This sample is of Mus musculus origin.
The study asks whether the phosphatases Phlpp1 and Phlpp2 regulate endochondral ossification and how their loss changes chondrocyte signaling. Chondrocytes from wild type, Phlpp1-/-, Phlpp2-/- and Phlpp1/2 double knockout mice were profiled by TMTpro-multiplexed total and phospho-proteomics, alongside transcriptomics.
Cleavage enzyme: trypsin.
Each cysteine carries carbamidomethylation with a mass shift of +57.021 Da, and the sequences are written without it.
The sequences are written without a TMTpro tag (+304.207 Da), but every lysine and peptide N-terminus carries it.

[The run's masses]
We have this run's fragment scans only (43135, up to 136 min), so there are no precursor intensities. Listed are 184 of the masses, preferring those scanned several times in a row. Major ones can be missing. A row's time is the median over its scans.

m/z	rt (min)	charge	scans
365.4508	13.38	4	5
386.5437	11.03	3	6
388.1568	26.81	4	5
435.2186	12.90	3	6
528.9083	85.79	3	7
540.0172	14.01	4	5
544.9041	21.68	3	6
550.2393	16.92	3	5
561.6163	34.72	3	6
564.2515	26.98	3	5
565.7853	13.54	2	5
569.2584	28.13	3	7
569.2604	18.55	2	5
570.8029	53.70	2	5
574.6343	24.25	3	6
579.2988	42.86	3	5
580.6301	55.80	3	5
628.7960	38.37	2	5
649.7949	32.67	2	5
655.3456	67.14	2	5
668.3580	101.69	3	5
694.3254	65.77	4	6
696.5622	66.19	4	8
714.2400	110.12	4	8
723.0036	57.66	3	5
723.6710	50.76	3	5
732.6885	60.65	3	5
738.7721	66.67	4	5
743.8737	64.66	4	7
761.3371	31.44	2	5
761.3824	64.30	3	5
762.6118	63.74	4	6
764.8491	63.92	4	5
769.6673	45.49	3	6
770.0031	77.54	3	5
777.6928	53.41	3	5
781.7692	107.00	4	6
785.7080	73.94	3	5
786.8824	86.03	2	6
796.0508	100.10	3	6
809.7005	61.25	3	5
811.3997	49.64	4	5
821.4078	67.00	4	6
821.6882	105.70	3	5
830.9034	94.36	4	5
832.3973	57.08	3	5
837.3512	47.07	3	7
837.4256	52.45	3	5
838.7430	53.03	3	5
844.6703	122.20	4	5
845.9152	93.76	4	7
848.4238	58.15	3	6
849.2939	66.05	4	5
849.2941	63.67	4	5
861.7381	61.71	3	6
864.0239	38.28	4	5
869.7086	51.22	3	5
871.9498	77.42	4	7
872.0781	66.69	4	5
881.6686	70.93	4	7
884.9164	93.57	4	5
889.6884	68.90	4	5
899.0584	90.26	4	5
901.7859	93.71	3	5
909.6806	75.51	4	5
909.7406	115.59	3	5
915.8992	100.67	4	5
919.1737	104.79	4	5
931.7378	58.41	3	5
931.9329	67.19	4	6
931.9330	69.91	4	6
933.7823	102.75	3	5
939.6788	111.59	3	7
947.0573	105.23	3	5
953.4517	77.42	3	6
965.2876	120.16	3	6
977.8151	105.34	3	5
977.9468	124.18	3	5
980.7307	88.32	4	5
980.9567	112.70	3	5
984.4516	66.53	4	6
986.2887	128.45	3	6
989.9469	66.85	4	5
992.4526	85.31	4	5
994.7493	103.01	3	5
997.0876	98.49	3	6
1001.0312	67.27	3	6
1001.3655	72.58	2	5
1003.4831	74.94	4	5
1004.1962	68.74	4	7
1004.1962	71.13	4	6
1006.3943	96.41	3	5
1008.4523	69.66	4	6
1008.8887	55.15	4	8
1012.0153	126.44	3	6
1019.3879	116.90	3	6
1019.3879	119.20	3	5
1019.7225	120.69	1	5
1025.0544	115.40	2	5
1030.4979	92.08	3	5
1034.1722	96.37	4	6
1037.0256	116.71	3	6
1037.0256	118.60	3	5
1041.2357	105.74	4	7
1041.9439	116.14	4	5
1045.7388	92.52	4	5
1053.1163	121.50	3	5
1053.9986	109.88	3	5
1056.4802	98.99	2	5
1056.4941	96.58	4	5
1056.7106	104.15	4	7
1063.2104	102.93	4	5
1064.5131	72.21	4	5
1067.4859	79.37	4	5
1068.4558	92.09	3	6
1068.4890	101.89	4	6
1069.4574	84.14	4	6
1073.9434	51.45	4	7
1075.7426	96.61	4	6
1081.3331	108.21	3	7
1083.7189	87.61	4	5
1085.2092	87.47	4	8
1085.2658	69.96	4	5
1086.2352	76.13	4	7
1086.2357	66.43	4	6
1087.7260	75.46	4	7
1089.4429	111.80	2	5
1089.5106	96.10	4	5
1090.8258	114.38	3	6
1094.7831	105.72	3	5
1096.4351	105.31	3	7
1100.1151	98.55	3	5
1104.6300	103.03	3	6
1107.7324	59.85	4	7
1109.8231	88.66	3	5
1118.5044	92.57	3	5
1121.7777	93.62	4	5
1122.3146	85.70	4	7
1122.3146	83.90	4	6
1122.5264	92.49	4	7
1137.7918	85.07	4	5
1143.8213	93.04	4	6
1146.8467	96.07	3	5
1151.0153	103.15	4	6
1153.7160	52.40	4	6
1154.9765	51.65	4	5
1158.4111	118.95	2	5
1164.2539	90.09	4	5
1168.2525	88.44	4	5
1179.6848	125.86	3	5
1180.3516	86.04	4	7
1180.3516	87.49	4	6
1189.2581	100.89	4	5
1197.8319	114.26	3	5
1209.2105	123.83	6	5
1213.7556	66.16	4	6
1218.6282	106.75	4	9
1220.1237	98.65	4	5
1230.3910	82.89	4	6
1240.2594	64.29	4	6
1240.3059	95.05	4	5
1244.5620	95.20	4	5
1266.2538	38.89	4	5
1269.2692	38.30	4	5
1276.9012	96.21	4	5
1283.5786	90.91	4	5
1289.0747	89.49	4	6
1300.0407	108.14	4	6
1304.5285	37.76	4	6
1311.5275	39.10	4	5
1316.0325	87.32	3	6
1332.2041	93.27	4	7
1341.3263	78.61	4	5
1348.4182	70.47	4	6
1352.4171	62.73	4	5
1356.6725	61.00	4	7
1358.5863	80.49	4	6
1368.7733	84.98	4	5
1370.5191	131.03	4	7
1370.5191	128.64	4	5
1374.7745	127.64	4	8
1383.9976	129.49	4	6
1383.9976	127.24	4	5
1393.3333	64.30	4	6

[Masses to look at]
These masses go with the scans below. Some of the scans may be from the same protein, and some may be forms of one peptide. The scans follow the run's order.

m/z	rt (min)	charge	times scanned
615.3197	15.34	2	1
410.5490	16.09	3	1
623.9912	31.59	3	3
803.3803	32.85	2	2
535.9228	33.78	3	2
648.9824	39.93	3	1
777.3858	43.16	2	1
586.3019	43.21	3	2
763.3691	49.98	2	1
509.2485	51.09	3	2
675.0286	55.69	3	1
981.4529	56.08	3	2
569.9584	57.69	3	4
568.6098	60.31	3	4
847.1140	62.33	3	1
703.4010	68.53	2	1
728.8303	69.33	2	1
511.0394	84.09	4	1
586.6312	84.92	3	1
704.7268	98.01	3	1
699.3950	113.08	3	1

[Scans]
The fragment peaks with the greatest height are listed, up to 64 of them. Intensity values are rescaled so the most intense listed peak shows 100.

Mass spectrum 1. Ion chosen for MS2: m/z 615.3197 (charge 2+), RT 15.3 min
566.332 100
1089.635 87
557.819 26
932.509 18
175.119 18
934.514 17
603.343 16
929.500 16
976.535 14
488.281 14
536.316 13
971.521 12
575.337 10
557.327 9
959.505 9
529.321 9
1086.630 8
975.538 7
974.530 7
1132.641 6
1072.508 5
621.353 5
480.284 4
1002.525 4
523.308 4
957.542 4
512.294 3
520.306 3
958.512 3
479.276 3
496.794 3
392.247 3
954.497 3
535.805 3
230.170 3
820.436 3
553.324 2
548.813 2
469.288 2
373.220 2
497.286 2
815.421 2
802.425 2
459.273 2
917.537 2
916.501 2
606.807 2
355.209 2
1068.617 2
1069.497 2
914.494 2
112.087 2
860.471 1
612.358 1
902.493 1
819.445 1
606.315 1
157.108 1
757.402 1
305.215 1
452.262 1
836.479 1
Explained peaks: 175.119 y1+; 529.321 y4+; 392.247 b1+; 520.306 b2+; 157.108 y1-H2O+; 512.294 y4-NH3+; 612.358 y5-H3PO4+; 603.343 b3-H3PO4+; 957.542 b6-H3PO4+; 479.276 b6-H3PO4++; 566.332 p-H3PO4++; 606.315 p-H2O++; 606.807 p-NH3++; 355.209 internal-PTR; 112.087 immonium R-NH3; 305.215 intact tag
Candidate peptides: {"SQT(+79.97)PTRR": 0.95}
Source protein: Serine/arginine repetitive matrix protein 2 (Srrm2, Q8BTI8)

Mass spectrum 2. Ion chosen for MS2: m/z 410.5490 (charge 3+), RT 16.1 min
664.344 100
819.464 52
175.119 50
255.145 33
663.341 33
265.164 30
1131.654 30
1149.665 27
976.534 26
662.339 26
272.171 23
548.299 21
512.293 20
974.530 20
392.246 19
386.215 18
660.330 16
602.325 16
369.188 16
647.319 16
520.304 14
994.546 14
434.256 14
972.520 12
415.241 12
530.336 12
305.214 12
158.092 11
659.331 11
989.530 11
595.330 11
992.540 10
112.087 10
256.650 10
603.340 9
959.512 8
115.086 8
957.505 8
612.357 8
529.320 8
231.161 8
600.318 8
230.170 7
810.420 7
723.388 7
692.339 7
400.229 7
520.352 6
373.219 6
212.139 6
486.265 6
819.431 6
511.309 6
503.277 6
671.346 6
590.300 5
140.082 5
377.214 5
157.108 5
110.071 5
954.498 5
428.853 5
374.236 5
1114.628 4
The same neutral mass as scan 1, at another charge. Recurring here: scan 1's b1+, b2+, y1+ and y4+.
Explained peaks: 175.119 y1+; 529.320 y4+; 265.164 y4++; 392.246 b1+; 520.304 b2+; 157.108 y1-H2O+; 158.092 y1-NH3+; 415.241 y3-NH3+; 511.309 y4-H2O+; 512.293 y4-NH3+; 256.650 y4-NH3++; 612.357 y5-H3PO4+; 503.277 b2-NH3+; 603.340 b3-H3PO4+; 112.087 immonium R-NH3; 305.214 intact tag
Candidate peptides: {"SQT(+79.97)PTRR": 0.99}
Source protein: Serine/arginine repetitive matrix protein 2 (Srrm2, Q8BTI8)

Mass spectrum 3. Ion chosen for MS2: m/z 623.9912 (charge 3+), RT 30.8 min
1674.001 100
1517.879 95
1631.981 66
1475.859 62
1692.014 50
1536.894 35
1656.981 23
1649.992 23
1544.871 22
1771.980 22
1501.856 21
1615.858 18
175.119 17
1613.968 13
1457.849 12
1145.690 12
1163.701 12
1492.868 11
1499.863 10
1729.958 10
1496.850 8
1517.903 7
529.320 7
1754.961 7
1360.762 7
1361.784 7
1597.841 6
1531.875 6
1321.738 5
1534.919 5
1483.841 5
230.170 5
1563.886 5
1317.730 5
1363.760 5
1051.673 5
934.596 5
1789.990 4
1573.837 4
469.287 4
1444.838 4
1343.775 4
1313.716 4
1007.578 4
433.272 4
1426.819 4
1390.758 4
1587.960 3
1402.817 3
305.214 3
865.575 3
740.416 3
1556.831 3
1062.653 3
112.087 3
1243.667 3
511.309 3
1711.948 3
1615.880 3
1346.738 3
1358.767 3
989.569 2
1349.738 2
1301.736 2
Explained peaks: 175.119 y1+; 529.320 y4+; 433.272 b1+; 865.575 b2+; 511.309 y4-H2O+; 740.416 y6-H3PO4+; 934.596 b3-H3PO4+; 1062.653 b4-H3PO4+; 1243.667 b5-H3PO4+; 1597.841 b8-H3PO4+; 112.087 immonium R-NH3; 305.214 intact tag
Candidate peptides: {"QKS(+79.97)QT(+79.97)PTRR": 0.75, "QKS(+79.97)QTPT(+79.97)RR": 0.15}
Source protein: Serine/arginine repetitive matrix protein 2 (Srrm2, Q8BTI8)

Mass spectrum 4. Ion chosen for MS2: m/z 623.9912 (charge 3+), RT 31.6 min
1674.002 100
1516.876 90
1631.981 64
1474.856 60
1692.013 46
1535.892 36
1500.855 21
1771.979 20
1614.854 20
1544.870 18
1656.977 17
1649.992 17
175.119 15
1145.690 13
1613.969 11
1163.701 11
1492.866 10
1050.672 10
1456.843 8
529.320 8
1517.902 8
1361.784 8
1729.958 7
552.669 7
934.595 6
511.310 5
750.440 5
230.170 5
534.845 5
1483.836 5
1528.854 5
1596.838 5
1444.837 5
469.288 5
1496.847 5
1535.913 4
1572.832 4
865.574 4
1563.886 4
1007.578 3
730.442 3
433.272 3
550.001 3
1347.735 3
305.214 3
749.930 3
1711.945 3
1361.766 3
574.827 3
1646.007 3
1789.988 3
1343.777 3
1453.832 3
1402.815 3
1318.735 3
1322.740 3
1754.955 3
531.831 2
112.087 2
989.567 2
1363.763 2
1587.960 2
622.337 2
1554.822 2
Explained peaks: 175.119 y1+; 529.320 y4+; 433.272 b1+; 865.574 b2+; 511.310 y4-H2O+; 934.595 b3-H3PO4+; 531.831 b4-H3PO4++; 622.337 b5-H3PO4++; 112.087 immonium R-NH3; 305.214 intact tag
Candidate peptides: {"QKS(+79.97)QT(+79.97)PTRR": 0.85, "QKS(+79.97)QTPT(+79.97)RR": 0.05}
Source protein: Serine/arginine repetitive matrix protein 2 (Srrm2, Q8BTI8)

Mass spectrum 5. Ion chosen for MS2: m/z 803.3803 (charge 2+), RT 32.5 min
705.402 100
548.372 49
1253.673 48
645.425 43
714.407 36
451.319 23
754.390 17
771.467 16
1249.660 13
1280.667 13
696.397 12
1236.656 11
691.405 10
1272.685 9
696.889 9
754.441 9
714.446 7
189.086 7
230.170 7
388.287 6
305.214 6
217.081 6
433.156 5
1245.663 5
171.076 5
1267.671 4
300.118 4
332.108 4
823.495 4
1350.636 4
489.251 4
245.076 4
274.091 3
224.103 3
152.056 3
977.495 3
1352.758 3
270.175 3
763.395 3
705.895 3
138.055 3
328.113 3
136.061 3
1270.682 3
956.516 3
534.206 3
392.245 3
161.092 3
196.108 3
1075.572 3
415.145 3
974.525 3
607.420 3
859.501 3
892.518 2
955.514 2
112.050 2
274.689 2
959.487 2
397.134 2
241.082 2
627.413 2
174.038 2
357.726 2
Explained peaks: 451.319 y1+; 607.420 y2+; 823.495 y4+; 392.245 b1+; 892.518 y5-H3PO4+; 754.390 p-H3PO4++; 305.214 intact tag
Candidate peptides: {"SGS(+79.97)S(+79.97)SERK": 0.65, "S(+79.97)GSS(+79.97)SERK": 0.15, "S(+79.97)GS(+79.97)SSERK": 0.05}
Source protein: Serine/arginine repetitive matrix protein 2 (Srrm2, Q8BTI8)

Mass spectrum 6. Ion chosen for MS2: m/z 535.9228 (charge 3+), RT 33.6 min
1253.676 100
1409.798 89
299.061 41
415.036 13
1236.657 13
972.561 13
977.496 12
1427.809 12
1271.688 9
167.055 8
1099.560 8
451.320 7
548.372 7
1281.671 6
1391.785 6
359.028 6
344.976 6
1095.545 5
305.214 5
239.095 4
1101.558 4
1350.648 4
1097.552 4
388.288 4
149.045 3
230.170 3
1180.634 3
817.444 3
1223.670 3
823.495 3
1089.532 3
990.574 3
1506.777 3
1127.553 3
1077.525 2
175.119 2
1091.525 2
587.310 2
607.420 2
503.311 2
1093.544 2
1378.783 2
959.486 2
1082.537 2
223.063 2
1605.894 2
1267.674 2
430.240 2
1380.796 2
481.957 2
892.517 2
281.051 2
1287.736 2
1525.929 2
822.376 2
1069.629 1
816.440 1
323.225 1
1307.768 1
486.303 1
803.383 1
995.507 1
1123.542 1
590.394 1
Explained peaks: 451.320 y1+; 607.420 y2+; 823.495 y4+; 1077.525 y6+; 590.394 y2-NH3+; 892.517 y5-H3PO4+; 803.383 p++; 305.214 intact tag
Candidate peptides: {"S(+79.97)GSS(+79.97)SERK": 0.50, "S(+79.97)GS(+79.97)SSERK": 0.30, "SGS(+79.97)S(+79.97)SERK": 0.05}
Source protein: Serine/arginine repetitive matrix protein 2 (Srrm2, Q8BTI8)

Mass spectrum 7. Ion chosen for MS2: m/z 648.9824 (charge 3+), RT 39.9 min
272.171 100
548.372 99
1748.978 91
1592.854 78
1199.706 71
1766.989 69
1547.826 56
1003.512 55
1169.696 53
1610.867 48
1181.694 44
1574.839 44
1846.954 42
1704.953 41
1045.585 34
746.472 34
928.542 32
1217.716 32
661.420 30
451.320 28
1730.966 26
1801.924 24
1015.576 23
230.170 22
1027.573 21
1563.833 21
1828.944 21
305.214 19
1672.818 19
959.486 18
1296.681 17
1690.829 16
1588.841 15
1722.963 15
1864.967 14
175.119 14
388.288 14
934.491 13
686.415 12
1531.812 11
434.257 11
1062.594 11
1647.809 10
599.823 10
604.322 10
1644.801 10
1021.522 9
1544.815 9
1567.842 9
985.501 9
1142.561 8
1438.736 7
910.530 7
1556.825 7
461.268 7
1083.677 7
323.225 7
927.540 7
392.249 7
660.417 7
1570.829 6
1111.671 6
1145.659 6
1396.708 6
Explained peaks: 451.320 y1+; 548.372 y2+; 746.472 y4+; 434.257 b1+; 1145.659 y8-H3PO4+; 604.322 b3-H3PO4+; 934.491 b6-H3PO4+; 305.214 intact tag
Candidate peptides: {"ET(+79.97)SSSRS(+79.97)PTPK": 0.30, "ETS(+79.97)SSRS(+79.97)PTPK": 0.20, "ET(+79.97)SSSRSPT(+79.97)PK": 0.15, "ETS(+79.97)SSRSPT(+79.97)PK": 0.10}
Source protein: Serine/arginine repetitive matrix protein 2 (Srrm2, Q8BTI8), if the peptide is right

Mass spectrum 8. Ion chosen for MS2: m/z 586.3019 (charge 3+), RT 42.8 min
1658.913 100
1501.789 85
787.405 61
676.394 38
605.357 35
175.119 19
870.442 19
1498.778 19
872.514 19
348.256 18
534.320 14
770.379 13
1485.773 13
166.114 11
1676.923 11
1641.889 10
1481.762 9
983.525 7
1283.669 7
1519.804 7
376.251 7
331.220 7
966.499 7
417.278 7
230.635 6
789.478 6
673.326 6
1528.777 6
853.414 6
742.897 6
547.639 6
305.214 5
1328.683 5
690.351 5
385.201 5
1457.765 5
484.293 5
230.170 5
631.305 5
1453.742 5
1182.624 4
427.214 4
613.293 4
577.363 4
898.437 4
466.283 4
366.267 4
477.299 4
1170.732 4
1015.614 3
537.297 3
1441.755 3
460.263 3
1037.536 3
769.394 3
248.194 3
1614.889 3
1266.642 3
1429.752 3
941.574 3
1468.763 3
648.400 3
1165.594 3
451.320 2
Explained peaks: 175.119 y1+; 331.220 y2+; 166.114 y2++; 460.263 y3+; 230.635 y3++; 690.351 y5+; 787.405 y6+; 376.251 b1+; 477.299 b2+; 534.320 b3+; 605.357 b4+; 676.394 b5+; 789.478 b6+; 673.326 y5-NH3+; 769.394 y6-H2O+; 770.379 y6-NH3+; 385.201 y6-H2O++; 870.442 y7-H3PO4+; 983.525 y8-H3PO4+; 1182.624 y11-H3PO4+; 1283.669 y12-H3PO4+; 872.514 b7-H3PO4+; 348.256 a1+; 577.363 a4+; 648.400 a5+; 613.293 internal-PTEER; 305.214 intact tag
Candidate peptides: {"ATGAALT(+79.97)PTEERR": 0.99}
Source protein: Unconventional myosin-IXb (Myo9b, Q9QY06)

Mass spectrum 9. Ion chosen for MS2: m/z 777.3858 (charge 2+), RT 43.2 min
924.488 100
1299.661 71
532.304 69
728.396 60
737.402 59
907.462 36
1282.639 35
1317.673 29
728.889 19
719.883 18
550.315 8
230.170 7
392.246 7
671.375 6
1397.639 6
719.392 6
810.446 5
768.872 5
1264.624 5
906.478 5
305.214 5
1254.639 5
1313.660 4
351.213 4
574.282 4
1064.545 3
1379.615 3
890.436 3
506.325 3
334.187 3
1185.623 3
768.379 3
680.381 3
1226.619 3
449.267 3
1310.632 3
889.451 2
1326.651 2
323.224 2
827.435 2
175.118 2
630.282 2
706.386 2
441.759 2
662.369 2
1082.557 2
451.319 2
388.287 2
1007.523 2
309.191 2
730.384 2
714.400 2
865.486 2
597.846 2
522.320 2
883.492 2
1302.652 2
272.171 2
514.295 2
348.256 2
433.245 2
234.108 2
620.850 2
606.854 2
Explained peaks: 234.108 y2+; 574.282 y6+; 730.384 y7+; 827.435 y8+; 924.488 y9+; 392.246 b1+; 449.267 b2+; 630.282 b3+; 906.478 y9-H2O+; 907.462 y9-NH3+; 1007.523 y10-H3PO4+; 1064.545 y11-H3PO4+; 532.304 b3-H3PO4+; 441.759 b6-H3PO4++; 1302.652 b10-H2O+; 662.369 b11-H3PO4++; 728.396 p-H3PO4++; 768.379 p-H2O++; 768.872 p-NH3++; 351.213 internal-PPR; 305.214 intact tag
Candidate peptides: {"SGT(+79.97)PPRPGSVTN": 0.99}
Source protein: Serine/arginine repetitive matrix protein 2 (Srrm2, Q8BTI8)

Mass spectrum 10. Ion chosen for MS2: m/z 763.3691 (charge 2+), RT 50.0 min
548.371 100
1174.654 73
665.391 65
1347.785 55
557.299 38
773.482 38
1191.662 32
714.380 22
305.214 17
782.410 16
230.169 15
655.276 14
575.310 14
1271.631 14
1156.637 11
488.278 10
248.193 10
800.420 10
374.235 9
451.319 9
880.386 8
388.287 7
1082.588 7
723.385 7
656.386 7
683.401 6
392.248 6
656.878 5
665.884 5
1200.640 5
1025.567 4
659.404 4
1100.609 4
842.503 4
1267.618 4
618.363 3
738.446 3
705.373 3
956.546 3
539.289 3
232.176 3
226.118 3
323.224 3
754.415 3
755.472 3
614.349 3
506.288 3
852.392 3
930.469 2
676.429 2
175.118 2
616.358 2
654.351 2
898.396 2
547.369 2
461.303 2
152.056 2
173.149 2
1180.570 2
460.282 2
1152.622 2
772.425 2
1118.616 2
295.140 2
Explained peaks: 451.319 y1+; 548.371 y2+; 676.429 y3+; 773.482 y4+; 659.404 y3-NH3+; 755.472 y4-H2O+; 842.503 y5-H3PO4+; 956.546 y6-H3PO4+; 488.278 b2-H3PO4+; 655.276 b3-H3PO4+; 880.386 b5-H3PO4+; 714.380 p-H3PO4++; 305.214 intact tag
Candidate peptides: {"S(+79.97)NS(+79.97)PQPK": 0.99}
Source protein: Serine/arginine repetitive matrix protein 2 (Srrm2, Q8BTI8)

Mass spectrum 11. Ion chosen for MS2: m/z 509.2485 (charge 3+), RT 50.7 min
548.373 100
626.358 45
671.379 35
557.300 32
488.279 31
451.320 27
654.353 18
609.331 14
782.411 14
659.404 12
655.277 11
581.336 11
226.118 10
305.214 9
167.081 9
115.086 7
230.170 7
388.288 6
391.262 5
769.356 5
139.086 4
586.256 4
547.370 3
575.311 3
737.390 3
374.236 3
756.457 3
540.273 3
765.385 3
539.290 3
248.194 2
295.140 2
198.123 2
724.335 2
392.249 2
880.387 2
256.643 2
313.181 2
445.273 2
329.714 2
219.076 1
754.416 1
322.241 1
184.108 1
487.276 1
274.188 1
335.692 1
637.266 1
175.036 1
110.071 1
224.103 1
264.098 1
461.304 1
Explained peaks: 451.320 y1+; 548.373 y2+; 586.256 b2+; 659.404 y3-NH3+; 756.457 y4-NH3+; 488.279 b2-H3PO4+; 655.277 b3-H3PO4+; 880.387 b5-H3PO4+; 198.123 internal-PQ-CO; 226.118 internal-PQ; 305.214 intact tag
Candidate peptides: {"S(+79.97)NS(+79.97)PQPK": 0.99}
Source protein: Serine/arginine repetitive matrix protein 2 (Srrm2, Q8BTI8)

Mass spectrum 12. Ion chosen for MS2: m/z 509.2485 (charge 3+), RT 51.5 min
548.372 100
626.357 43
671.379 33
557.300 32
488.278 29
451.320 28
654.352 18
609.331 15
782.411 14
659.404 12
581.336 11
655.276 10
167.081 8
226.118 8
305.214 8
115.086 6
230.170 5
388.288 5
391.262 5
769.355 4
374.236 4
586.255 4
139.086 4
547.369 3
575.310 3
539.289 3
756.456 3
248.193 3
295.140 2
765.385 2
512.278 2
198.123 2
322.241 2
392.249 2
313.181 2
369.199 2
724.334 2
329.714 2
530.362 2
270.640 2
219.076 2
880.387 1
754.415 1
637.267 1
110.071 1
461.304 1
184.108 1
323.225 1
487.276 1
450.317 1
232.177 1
The same precursor as scan 11. Recurring here: scan 11's b2+, y1+ and y2+.
Explained peaks: 451.320 y1+; 548.372 y2+; 586.255 b2+; 530.362 y2-H2O+; 659.404 y3-NH3+; 756.456 y4-NH3+; 488.278 b2-H3PO4+; 655.276 b3-H3PO4+; 880.387 b5-H3PO4+; 198.123 internal-PQ-CO; 226.118 internal-PQ; 305.214 intact tag
Candidate peptides: {"S(+79.97)NS(+79.97)PQPK": 0.99}
Source protein: Serine/arginine repetitive matrix protein 2 (Srrm2, Q8BTI8)

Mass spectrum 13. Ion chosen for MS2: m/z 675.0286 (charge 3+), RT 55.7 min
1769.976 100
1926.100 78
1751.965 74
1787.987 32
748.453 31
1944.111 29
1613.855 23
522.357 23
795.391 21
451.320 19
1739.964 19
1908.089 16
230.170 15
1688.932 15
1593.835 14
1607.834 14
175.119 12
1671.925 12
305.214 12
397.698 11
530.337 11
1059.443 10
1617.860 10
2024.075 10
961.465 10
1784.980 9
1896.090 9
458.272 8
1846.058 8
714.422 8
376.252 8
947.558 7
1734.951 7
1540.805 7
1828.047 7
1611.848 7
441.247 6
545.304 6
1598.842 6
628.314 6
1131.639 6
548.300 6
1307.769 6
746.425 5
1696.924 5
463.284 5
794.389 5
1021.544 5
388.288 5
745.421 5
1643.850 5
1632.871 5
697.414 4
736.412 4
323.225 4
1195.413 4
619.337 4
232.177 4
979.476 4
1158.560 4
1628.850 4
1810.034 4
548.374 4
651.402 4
Explained peaks: 175.119 y1+; 458.272 y4+; 545.304 y5+; 745.421 y7+; 376.252 b1+; 463.284 b2+; 441.247 y4-NH3+; 619.337 b4-H3PO4+; 305.214 intact tag
Candidate peptides: {"ASS(+79.97)SKESLSPSVR": 0.65, "ASSS(+79.97)KESLSPSVR": 0.20}
Source protein: Coiled-coil and C2 domain-containing protein 1B (Cc2d1b, Q8BRN9)

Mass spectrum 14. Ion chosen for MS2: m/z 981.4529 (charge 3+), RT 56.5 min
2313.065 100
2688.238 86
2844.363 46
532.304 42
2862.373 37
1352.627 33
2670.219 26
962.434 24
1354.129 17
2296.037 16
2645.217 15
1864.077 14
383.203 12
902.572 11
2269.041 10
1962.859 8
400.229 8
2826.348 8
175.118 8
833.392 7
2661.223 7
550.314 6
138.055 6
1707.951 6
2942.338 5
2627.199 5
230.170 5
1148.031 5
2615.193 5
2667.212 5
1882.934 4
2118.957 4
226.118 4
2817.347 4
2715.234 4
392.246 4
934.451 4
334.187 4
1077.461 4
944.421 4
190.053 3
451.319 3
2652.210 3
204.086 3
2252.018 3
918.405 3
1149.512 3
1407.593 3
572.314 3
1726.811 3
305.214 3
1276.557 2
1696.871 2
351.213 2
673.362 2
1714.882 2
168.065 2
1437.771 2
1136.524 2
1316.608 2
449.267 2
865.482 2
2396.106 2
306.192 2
Against scan 9, this peptide measures about 1388.58 Da heavier. Shared peaks include that scan's b1+ and b2+. Shifted by that mass: that scan's y6+ to 1962.859 (y18+ here), y7+ to 2118.957 (y19+ here), y9+ to 2313.065 (y21+ here).
Explained peaks: 175.118 y1+; 400.229 y3+; 572.314 y5+; 673.362 y6+; 833.392 y7+; 962.434 y8+; 1077.461 y9+; 1276.557 y11+; 1407.593 y12+; 1962.859 y18+; 2118.957 y19+; 2313.065 y21+; 392.246 b1+; 449.267 b2+; 383.203 y3-NH3+; 944.421 y8-H2O+; 2296.037 y21-NH3+; 1148.031 y21-H2O++; 2396.106 y22-H3PO4+; 532.304 b3-H3PO4+; 1437.771 b12-H3PO4+; 1696.871 b14-H3PO4+; 1882.934 b16-H3PO4+; 2942.338 p+; 226.118 internal-PQ; 351.213 internal-PPR; 305.214 intact tag
Candidate peptides: {"SGT(+79.97)PPRPGSVTNMQADECTATPQR": 0.80, "SGTPPRPGS(+79.97)VTNMQADECTATPQR": 0.10, "SGTPPRPGSVT(+79.97)NMQADECTATPQR": 0.05}
Source protein: Serine/arginine repetitive matrix protein 2 (Srrm2, Q8BTI8)

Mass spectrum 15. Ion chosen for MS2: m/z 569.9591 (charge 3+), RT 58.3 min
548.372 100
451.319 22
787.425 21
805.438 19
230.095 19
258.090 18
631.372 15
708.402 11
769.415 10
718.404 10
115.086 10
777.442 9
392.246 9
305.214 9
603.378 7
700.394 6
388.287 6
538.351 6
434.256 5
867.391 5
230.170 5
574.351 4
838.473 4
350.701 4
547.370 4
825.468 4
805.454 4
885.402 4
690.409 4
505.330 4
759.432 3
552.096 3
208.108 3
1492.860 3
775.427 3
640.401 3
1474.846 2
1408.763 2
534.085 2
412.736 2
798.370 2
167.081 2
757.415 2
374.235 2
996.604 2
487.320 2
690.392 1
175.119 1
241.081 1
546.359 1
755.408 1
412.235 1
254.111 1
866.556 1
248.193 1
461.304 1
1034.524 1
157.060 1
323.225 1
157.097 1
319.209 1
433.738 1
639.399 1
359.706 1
Explained peaks: 451.319 y1+; 548.372 y2+; 708.402 y3+; 805.454 y4+; 392.246 b1+; 505.330 b2+; 690.392 y3-H2O+; 487.320 b2-H2O+; 574.351 b3-H3PO4+; 631.372 b4-H3PO4+; 718.404 b5-H3PO4+; 798.370 b5-H2O+; 805.438 b6-H3PO4+; 885.402 b6-H2O+; 230.095 internal-PC-CO; 258.090 internal-PC; 305.214 intact tag
Candidate peptides: {"SLS(+79.97)GSSPCPK": 0.95}
Source protein: Serine/arginine repetitive matrix protein 2 (Srrm2, Q8BTI8)

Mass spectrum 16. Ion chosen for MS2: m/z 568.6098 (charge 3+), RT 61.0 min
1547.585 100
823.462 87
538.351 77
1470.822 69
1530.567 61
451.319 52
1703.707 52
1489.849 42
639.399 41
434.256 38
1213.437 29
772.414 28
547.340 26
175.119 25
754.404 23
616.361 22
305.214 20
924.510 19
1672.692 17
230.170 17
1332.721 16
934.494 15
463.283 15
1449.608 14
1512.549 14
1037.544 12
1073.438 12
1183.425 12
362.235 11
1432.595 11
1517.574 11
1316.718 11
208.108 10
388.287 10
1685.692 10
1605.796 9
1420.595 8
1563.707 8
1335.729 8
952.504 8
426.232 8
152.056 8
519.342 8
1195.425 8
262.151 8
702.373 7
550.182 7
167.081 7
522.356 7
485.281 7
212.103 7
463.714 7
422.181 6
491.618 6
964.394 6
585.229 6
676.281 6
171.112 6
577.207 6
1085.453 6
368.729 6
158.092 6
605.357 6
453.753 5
Explained peaks: 451.319 y1+; 538.351 y2+; 639.399 y3+; 368.729 y4++; 434.256 b1+; 547.340 b2+; 616.361 b3-H3PO4+; 519.342 a2+; 305.214 intact tag
Candidate peptides: {"EIS(+79.97)SS(+79.97)PTSK": 0.55, "EISS(+79.97)S(+79.97)PTSK": 0.30, "EIS(+79.97)S(+79.97)SPTSK": 0.15}
Source protein: Serine/arginine repetitive matrix protein 2 (Srrm2, Q8BTI8)

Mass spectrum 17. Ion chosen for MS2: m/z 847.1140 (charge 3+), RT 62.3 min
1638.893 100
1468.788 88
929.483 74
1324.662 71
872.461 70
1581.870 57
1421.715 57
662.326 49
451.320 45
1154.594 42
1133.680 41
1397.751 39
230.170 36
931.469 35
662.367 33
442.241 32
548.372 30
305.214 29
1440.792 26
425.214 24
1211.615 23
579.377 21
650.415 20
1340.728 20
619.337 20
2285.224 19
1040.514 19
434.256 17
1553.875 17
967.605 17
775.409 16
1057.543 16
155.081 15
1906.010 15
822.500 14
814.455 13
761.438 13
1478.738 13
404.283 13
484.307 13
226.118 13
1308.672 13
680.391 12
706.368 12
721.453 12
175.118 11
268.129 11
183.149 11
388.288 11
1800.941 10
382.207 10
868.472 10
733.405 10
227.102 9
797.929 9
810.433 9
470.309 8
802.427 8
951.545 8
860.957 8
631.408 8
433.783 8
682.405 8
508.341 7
Explained peaks: 451.320 y1+; 579.377 y2+; 650.415 y3+; 721.453 y4+; 822.500 y5+; 951.545 y6+; 1211.615 y8+; 1308.672 y9+; 433.783 b2++; 967.605 b3+; 484.307 b3++; 1133.680 b5-H3PO4+; 680.391 b7-H3PO4++; 810.433 b9-H3PO4++; 860.957 b10-H3PO4++; 814.455 p-H3PO4+++; 305.214 intact tag
Candidate peptides: {"KETPS(+79.97)PEMETAAQK": 0.99}
Source protein: Unconventional myosin-IXb (Myo9b, Q9QY06)

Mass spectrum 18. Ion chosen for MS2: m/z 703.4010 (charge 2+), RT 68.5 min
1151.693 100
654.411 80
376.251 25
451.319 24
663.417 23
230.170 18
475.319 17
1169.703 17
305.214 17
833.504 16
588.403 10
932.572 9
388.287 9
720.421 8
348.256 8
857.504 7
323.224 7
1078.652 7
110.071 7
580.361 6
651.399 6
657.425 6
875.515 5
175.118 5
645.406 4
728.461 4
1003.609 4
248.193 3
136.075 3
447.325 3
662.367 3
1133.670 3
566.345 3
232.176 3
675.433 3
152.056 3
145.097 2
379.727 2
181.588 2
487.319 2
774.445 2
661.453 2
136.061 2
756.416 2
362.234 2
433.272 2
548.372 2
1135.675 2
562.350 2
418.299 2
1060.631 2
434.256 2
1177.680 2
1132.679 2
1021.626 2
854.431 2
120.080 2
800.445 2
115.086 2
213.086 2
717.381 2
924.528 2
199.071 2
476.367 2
Explained peaks: 451.319 y1+; 580.361 y2+; 651.399 y3+; 376.251 b1+; 475.319 b2+; 588.403 b3+; 562.350 y2-H2O+; 720.421 y4-H3PO4+; 833.504 y5-H3PO4+; 932.572 y6-H3PO4+; 657.425 b4-H3PO4+; 728.461 b5-H3PO4+; 857.504 b6-H3PO4+; 348.256 a1+; 447.325 a2+; 654.411 p-H3PO4++; 305.214 intact tag
Candidate peptides: {"AVLS(+79.97)AEK": 0.99}
Source protein: Serpin H1 (Serpinh1, P19324) (or a close relative)

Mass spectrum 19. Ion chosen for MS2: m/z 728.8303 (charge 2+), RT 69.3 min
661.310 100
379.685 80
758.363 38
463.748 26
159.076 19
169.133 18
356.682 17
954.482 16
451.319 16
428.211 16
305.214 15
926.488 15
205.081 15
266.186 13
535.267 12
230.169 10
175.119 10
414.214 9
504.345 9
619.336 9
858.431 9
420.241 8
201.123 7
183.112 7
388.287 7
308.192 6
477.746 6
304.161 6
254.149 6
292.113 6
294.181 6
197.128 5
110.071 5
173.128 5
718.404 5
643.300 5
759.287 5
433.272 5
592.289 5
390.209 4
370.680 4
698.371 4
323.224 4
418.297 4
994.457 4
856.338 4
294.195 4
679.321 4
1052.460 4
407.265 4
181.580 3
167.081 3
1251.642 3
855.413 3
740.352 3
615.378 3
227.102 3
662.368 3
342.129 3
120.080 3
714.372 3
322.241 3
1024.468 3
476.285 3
Explained peaks: 205.081 y2+; 292.113 y3+; 698.371 y7+; 420.241 b1+; 535.267 b2+; 592.289 b3+; 759.287 b4+; 856.338 b5+; 1052.460 b7+; 661.310 b4-H3PO4+; 758.363 b5-H3PO4+; 855.413 b6-H3PO4+; 954.482 b7-H3PO4+; 1024.468 a7+; 294.181 internal-PPV; 407.265 internal-PPVL; 305.214 intact tag
Candidate peptides: {"DDGS(+79.97)PPVLSAD": 0.99}
Source protein: Serine/threonine-protein kinase RIO3 (Riok3, Q9DBU3)

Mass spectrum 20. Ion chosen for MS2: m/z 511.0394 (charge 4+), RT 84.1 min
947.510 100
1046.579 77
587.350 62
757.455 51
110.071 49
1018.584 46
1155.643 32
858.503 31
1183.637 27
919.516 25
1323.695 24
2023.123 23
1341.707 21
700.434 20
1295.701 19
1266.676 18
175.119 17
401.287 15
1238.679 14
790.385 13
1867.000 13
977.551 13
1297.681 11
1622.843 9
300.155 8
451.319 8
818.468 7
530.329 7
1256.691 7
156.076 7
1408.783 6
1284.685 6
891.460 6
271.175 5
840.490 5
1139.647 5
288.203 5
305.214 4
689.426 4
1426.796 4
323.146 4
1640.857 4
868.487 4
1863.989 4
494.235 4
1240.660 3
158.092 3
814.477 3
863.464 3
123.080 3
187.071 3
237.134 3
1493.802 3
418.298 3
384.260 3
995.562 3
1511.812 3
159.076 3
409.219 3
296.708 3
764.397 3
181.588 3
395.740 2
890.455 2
Explained peaks: 175.119 y1+; 288.203 y2+; 401.287 y3+; 530.329 y4+; 587.350 y5+; 700.434 y6+; 757.455 y7+; 858.503 y8+; 995.562 y9+; 418.298 b1+; 689.426 b3+; 818.468 b4+; 947.510 b5+; 1046.579 b6+; 1183.637 b7+; 1284.685 b8+; 1341.707 b9+; 1511.812 b11+; 1640.857 b12+; 158.092 y1-NH3+; 271.175 y2-NH3+; 384.260 y3-NH3+; 840.490 y8-H2O+; 977.551 y9-H2O+; 1266.676 b8-H2O+; 1323.695 b9-H2O+; 1493.802 b11-H2O+; 1622.843 b12-H2O+; 919.516 a5+; 1018.584 a6+; 1155.643 a7+; 1256.691 a8+; 159.076 internal-TG; 187.071 internal-GE; 237.134 internal-VH; 300.155 internal-LGE; 409.219 internal-HTGL; 110.071 immonium H; 305.214 intact tag
Candidate peptides: {"LRDEEVHTGLGELLR": 0.99}
Source protein: Serpin H1 (Serpinh1, P19324)

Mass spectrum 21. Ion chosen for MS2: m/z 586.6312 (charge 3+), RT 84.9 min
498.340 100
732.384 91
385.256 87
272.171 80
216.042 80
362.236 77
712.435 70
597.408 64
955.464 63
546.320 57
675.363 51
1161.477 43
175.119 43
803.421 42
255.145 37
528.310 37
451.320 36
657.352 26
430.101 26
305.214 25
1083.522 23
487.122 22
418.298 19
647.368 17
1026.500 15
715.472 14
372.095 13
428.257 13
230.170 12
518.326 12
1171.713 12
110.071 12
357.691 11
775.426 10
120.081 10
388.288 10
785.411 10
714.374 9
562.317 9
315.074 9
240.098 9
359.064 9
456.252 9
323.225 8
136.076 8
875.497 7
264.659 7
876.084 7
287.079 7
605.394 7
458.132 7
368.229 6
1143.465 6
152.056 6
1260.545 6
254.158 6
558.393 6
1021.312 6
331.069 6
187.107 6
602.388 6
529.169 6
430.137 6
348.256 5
Explained peaks: 175.119 y1+; 272.171 y2+; 385.256 y3+; 498.340 y4+; 597.408 y5+; 712.435 y6+; 955.464 y7+; 1026.500 y8+; 1083.522 y9+; 362.236 b1+; 546.320 b3+; 675.363 b4+; 732.384 b5+; 803.421 b6+; 1161.477 b8+; 1260.545 b9+; 255.145 y2-NH3+; 368.229 y3-NH3+; 528.310 b3-H2O+; 657.352 b4-H2O+; 714.374 b5-H2O+; 785.411 b6-H2O+; 1143.465 b8-H2O+; 518.326 a3+; 647.368 a4+; 775.426 a6+; 287.079 internal-AY(+79.97)-CO; 315.074 internal-AY(+79.97); 331.069 internal-Y(+79.97)D-CO; 359.064 internal-Y(+79.97)D; 372.095 internal-GAY(+79.97); 430.101 internal-AY(+79.97)D; 458.132 internal-Y(+79.97)DV; 487.122 internal-GAY(+79.97)D; 529.169 internal-AY(+79.97)DV; 136.076 immonium Y; 216.042 immonium Y(ph); 305.214 intact tag
Candidate peptides: {"GPSEGAY(+79.97)DVILPR": 0.99}
Source protein: G-protein coupled receptor family C group 5 member C (Gprc5c, Q8K3J9)

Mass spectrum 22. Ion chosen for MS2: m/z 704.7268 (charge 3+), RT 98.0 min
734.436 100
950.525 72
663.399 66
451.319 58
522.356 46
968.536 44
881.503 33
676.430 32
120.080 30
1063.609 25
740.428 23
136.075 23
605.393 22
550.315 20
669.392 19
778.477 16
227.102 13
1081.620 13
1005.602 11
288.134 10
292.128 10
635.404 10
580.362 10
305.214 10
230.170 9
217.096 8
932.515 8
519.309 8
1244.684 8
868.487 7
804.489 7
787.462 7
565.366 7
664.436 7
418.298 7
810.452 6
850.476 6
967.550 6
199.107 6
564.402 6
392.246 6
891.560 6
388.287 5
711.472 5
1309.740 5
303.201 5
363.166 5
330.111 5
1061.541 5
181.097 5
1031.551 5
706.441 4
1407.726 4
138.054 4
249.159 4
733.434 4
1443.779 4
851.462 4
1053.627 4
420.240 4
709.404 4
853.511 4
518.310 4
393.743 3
Explained peaks: 451.319 y1+; 522.356 y2+; 669.392 y3+; 740.428 y4+; 868.487 y5+; 1031.551 y6+; 392.246 b1+; 550.315 b3+; 663.399 b4+; 734.436 b5+; 881.503 b6+; 968.536 b7+; 1081.620 b8+; 1244.684 b9+; 1443.779 b11+; 605.393 y3-CH4SO+; 676.430 y4-CH4SO+; 804.489 y5-CH4SO+; 851.462 y5-NH3+; 967.550 y6-CH4SO+; 950.525 b7-H2O+; 1063.609 b8-H2O+; 635.404 a4+; 706.441 a5+; 853.511 a6+; 1053.627 a8+; 292.128 internal-YQ; 363.166 internal-YQA; 120.080 immonium F; 136.075 immonium Y; 305.214 intact tag
Candidate peptides: {"STGLAFSLYQAM(+15.99)AK": 0.99}
Source protein: Serpin H1 (Serpinh1, P19324)

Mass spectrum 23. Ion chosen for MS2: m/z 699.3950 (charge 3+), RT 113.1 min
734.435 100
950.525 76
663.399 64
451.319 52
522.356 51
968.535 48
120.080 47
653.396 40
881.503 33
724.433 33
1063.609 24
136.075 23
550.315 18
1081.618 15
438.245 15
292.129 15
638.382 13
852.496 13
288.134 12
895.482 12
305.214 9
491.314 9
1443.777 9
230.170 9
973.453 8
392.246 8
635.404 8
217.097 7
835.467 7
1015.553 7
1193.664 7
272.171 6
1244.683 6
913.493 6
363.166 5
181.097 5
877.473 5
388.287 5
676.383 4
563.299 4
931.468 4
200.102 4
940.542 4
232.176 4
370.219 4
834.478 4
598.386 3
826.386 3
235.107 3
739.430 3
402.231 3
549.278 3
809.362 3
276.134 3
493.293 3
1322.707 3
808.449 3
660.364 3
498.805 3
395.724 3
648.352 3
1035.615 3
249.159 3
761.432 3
Relative to scan 22, the neutral mass is about 16.00 Da lighter. Recurring here: that scan's b5+, b6+, b7+, b8+, b9+, b11+, y1+ and y2+. Moved by the same mass: scan 22's y3+ to 653.396, y4+ to 724.433, y5+ to 852.496, y6+ to 1015.553.
Explained peaks: 451.319 y1+; 522.356 y2+; 653.396 y3+; 724.433 y4+; 852.496 y5+; 1015.553 y6+; 392.246 b1+; 493.293 b2+; 550.315 b3+; 663.399 b4+; 734.435 b5+; 881.503 b6+; 968.535 b7+; 1081.618 b8+; 1244.683 b9+; 1443.777 b11+; 835.467 y5-NH3+; 950.525 b7-H2O+; 1063.609 b8-H2O+; 635.404 a4+; 940.542 a7+; 200.102 internal-QA; 217.097 internal-FS-H2O; 235.107 internal-FS; 292.129 internal-YQ; 363.166 internal-YQA; 120.080 immonium F; 136.075 immonium Y; 305.214 intact tag
Candidate peptides: {"STGLAFSLYQAMAK": 0.99}
Source protein: Serpin H1 (Serpinh1, P19324)

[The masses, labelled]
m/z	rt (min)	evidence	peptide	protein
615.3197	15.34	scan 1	SQT(+79.97)PTRR	Srrm2
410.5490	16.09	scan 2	SQT(+79.97)PTRR	Srrm2
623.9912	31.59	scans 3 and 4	QKS(+79.97)QT(+79.97)PTRR (site uncertain)	Srrm2
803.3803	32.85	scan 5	SGS(+79.97)S(+79.97)SERK (site uncertain)	Srrm2
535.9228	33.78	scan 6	S(+79.97)GSS(+79.97)SERK (site uncertain)	Srrm2
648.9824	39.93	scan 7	ET(+79.97)SSSRS(+79.97)PTPK (only a guess)	Srrm2, if the peptide is right
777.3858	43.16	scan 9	SGT(+79.97)PPRPGSVTN	Srrm2
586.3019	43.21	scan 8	ATGAALT(+79.97)PTEERR	Myo9b
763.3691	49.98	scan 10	S(+79.97)NS(+79.97)PQPK	Srrm2
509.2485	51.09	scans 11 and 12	S(+79.97)NS(+79.97)PQPK	Srrm2
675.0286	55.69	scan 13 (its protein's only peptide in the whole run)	ASS(+79.97)SKESLSPSVR (site uncertain)	Cc2d1b (rests on one peptide)
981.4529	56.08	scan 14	SGT(+79.97)PPRPGSVTNMQADECTATPQR (site uncertain)	Srrm2
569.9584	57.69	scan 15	SLS(+79.97)GSSPCPK	Srrm2
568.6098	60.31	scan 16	EIS(+79.97)SS(+79.97)PTSK (site uncertain)	Srrm2
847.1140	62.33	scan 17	KETPS(+79.97)PEMETAAQK	Myo9b
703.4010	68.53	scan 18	AVLS(+79.97)AEK	Serpinh1 (or a close relative)
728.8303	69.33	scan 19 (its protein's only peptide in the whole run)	DDGS(+79.97)PPVLSAD	Riok3 (rests on one peptide)
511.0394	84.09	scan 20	LRDEEVHTGLGELLR	Serpinh1
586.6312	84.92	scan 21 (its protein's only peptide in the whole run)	GPSEGAY(+79.97)DVILPR	Gprc5c (rests on one peptide)
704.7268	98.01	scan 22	STGLAFSLYQAM(+15.99)AK	Serpinh1
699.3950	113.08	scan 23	STGLAFSLYQAMAK	Serpinh1

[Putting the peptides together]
- Scans 1, 2, 3, 4, 5, 6, 9, 10, 11, 12, 14, 15 and 16: 8 peptides of Serine/arginine repetitive matrix protein 2 (Srrm2, Q8BTI8). These scans cover residues 450-458, 722-729, 773-791, 812-818 and 821-844 of its 2703 residues. Scan 7 may belong here too.
- Scans 8 and 17: 2 peptides of Unconventional myosin-IXb (Myo9b, Q9QY06). These scans cover residues 1109-1122 and 1311-1323 of its 2114 residues.
- Scans 18, 20, 22 and 23: 3 peptides of Serpin H1 (Serpinh1, P19324). These scans cover residues 46-59 and 94-115 of its 417 residues. 1 of the peptides could also come from a close relative.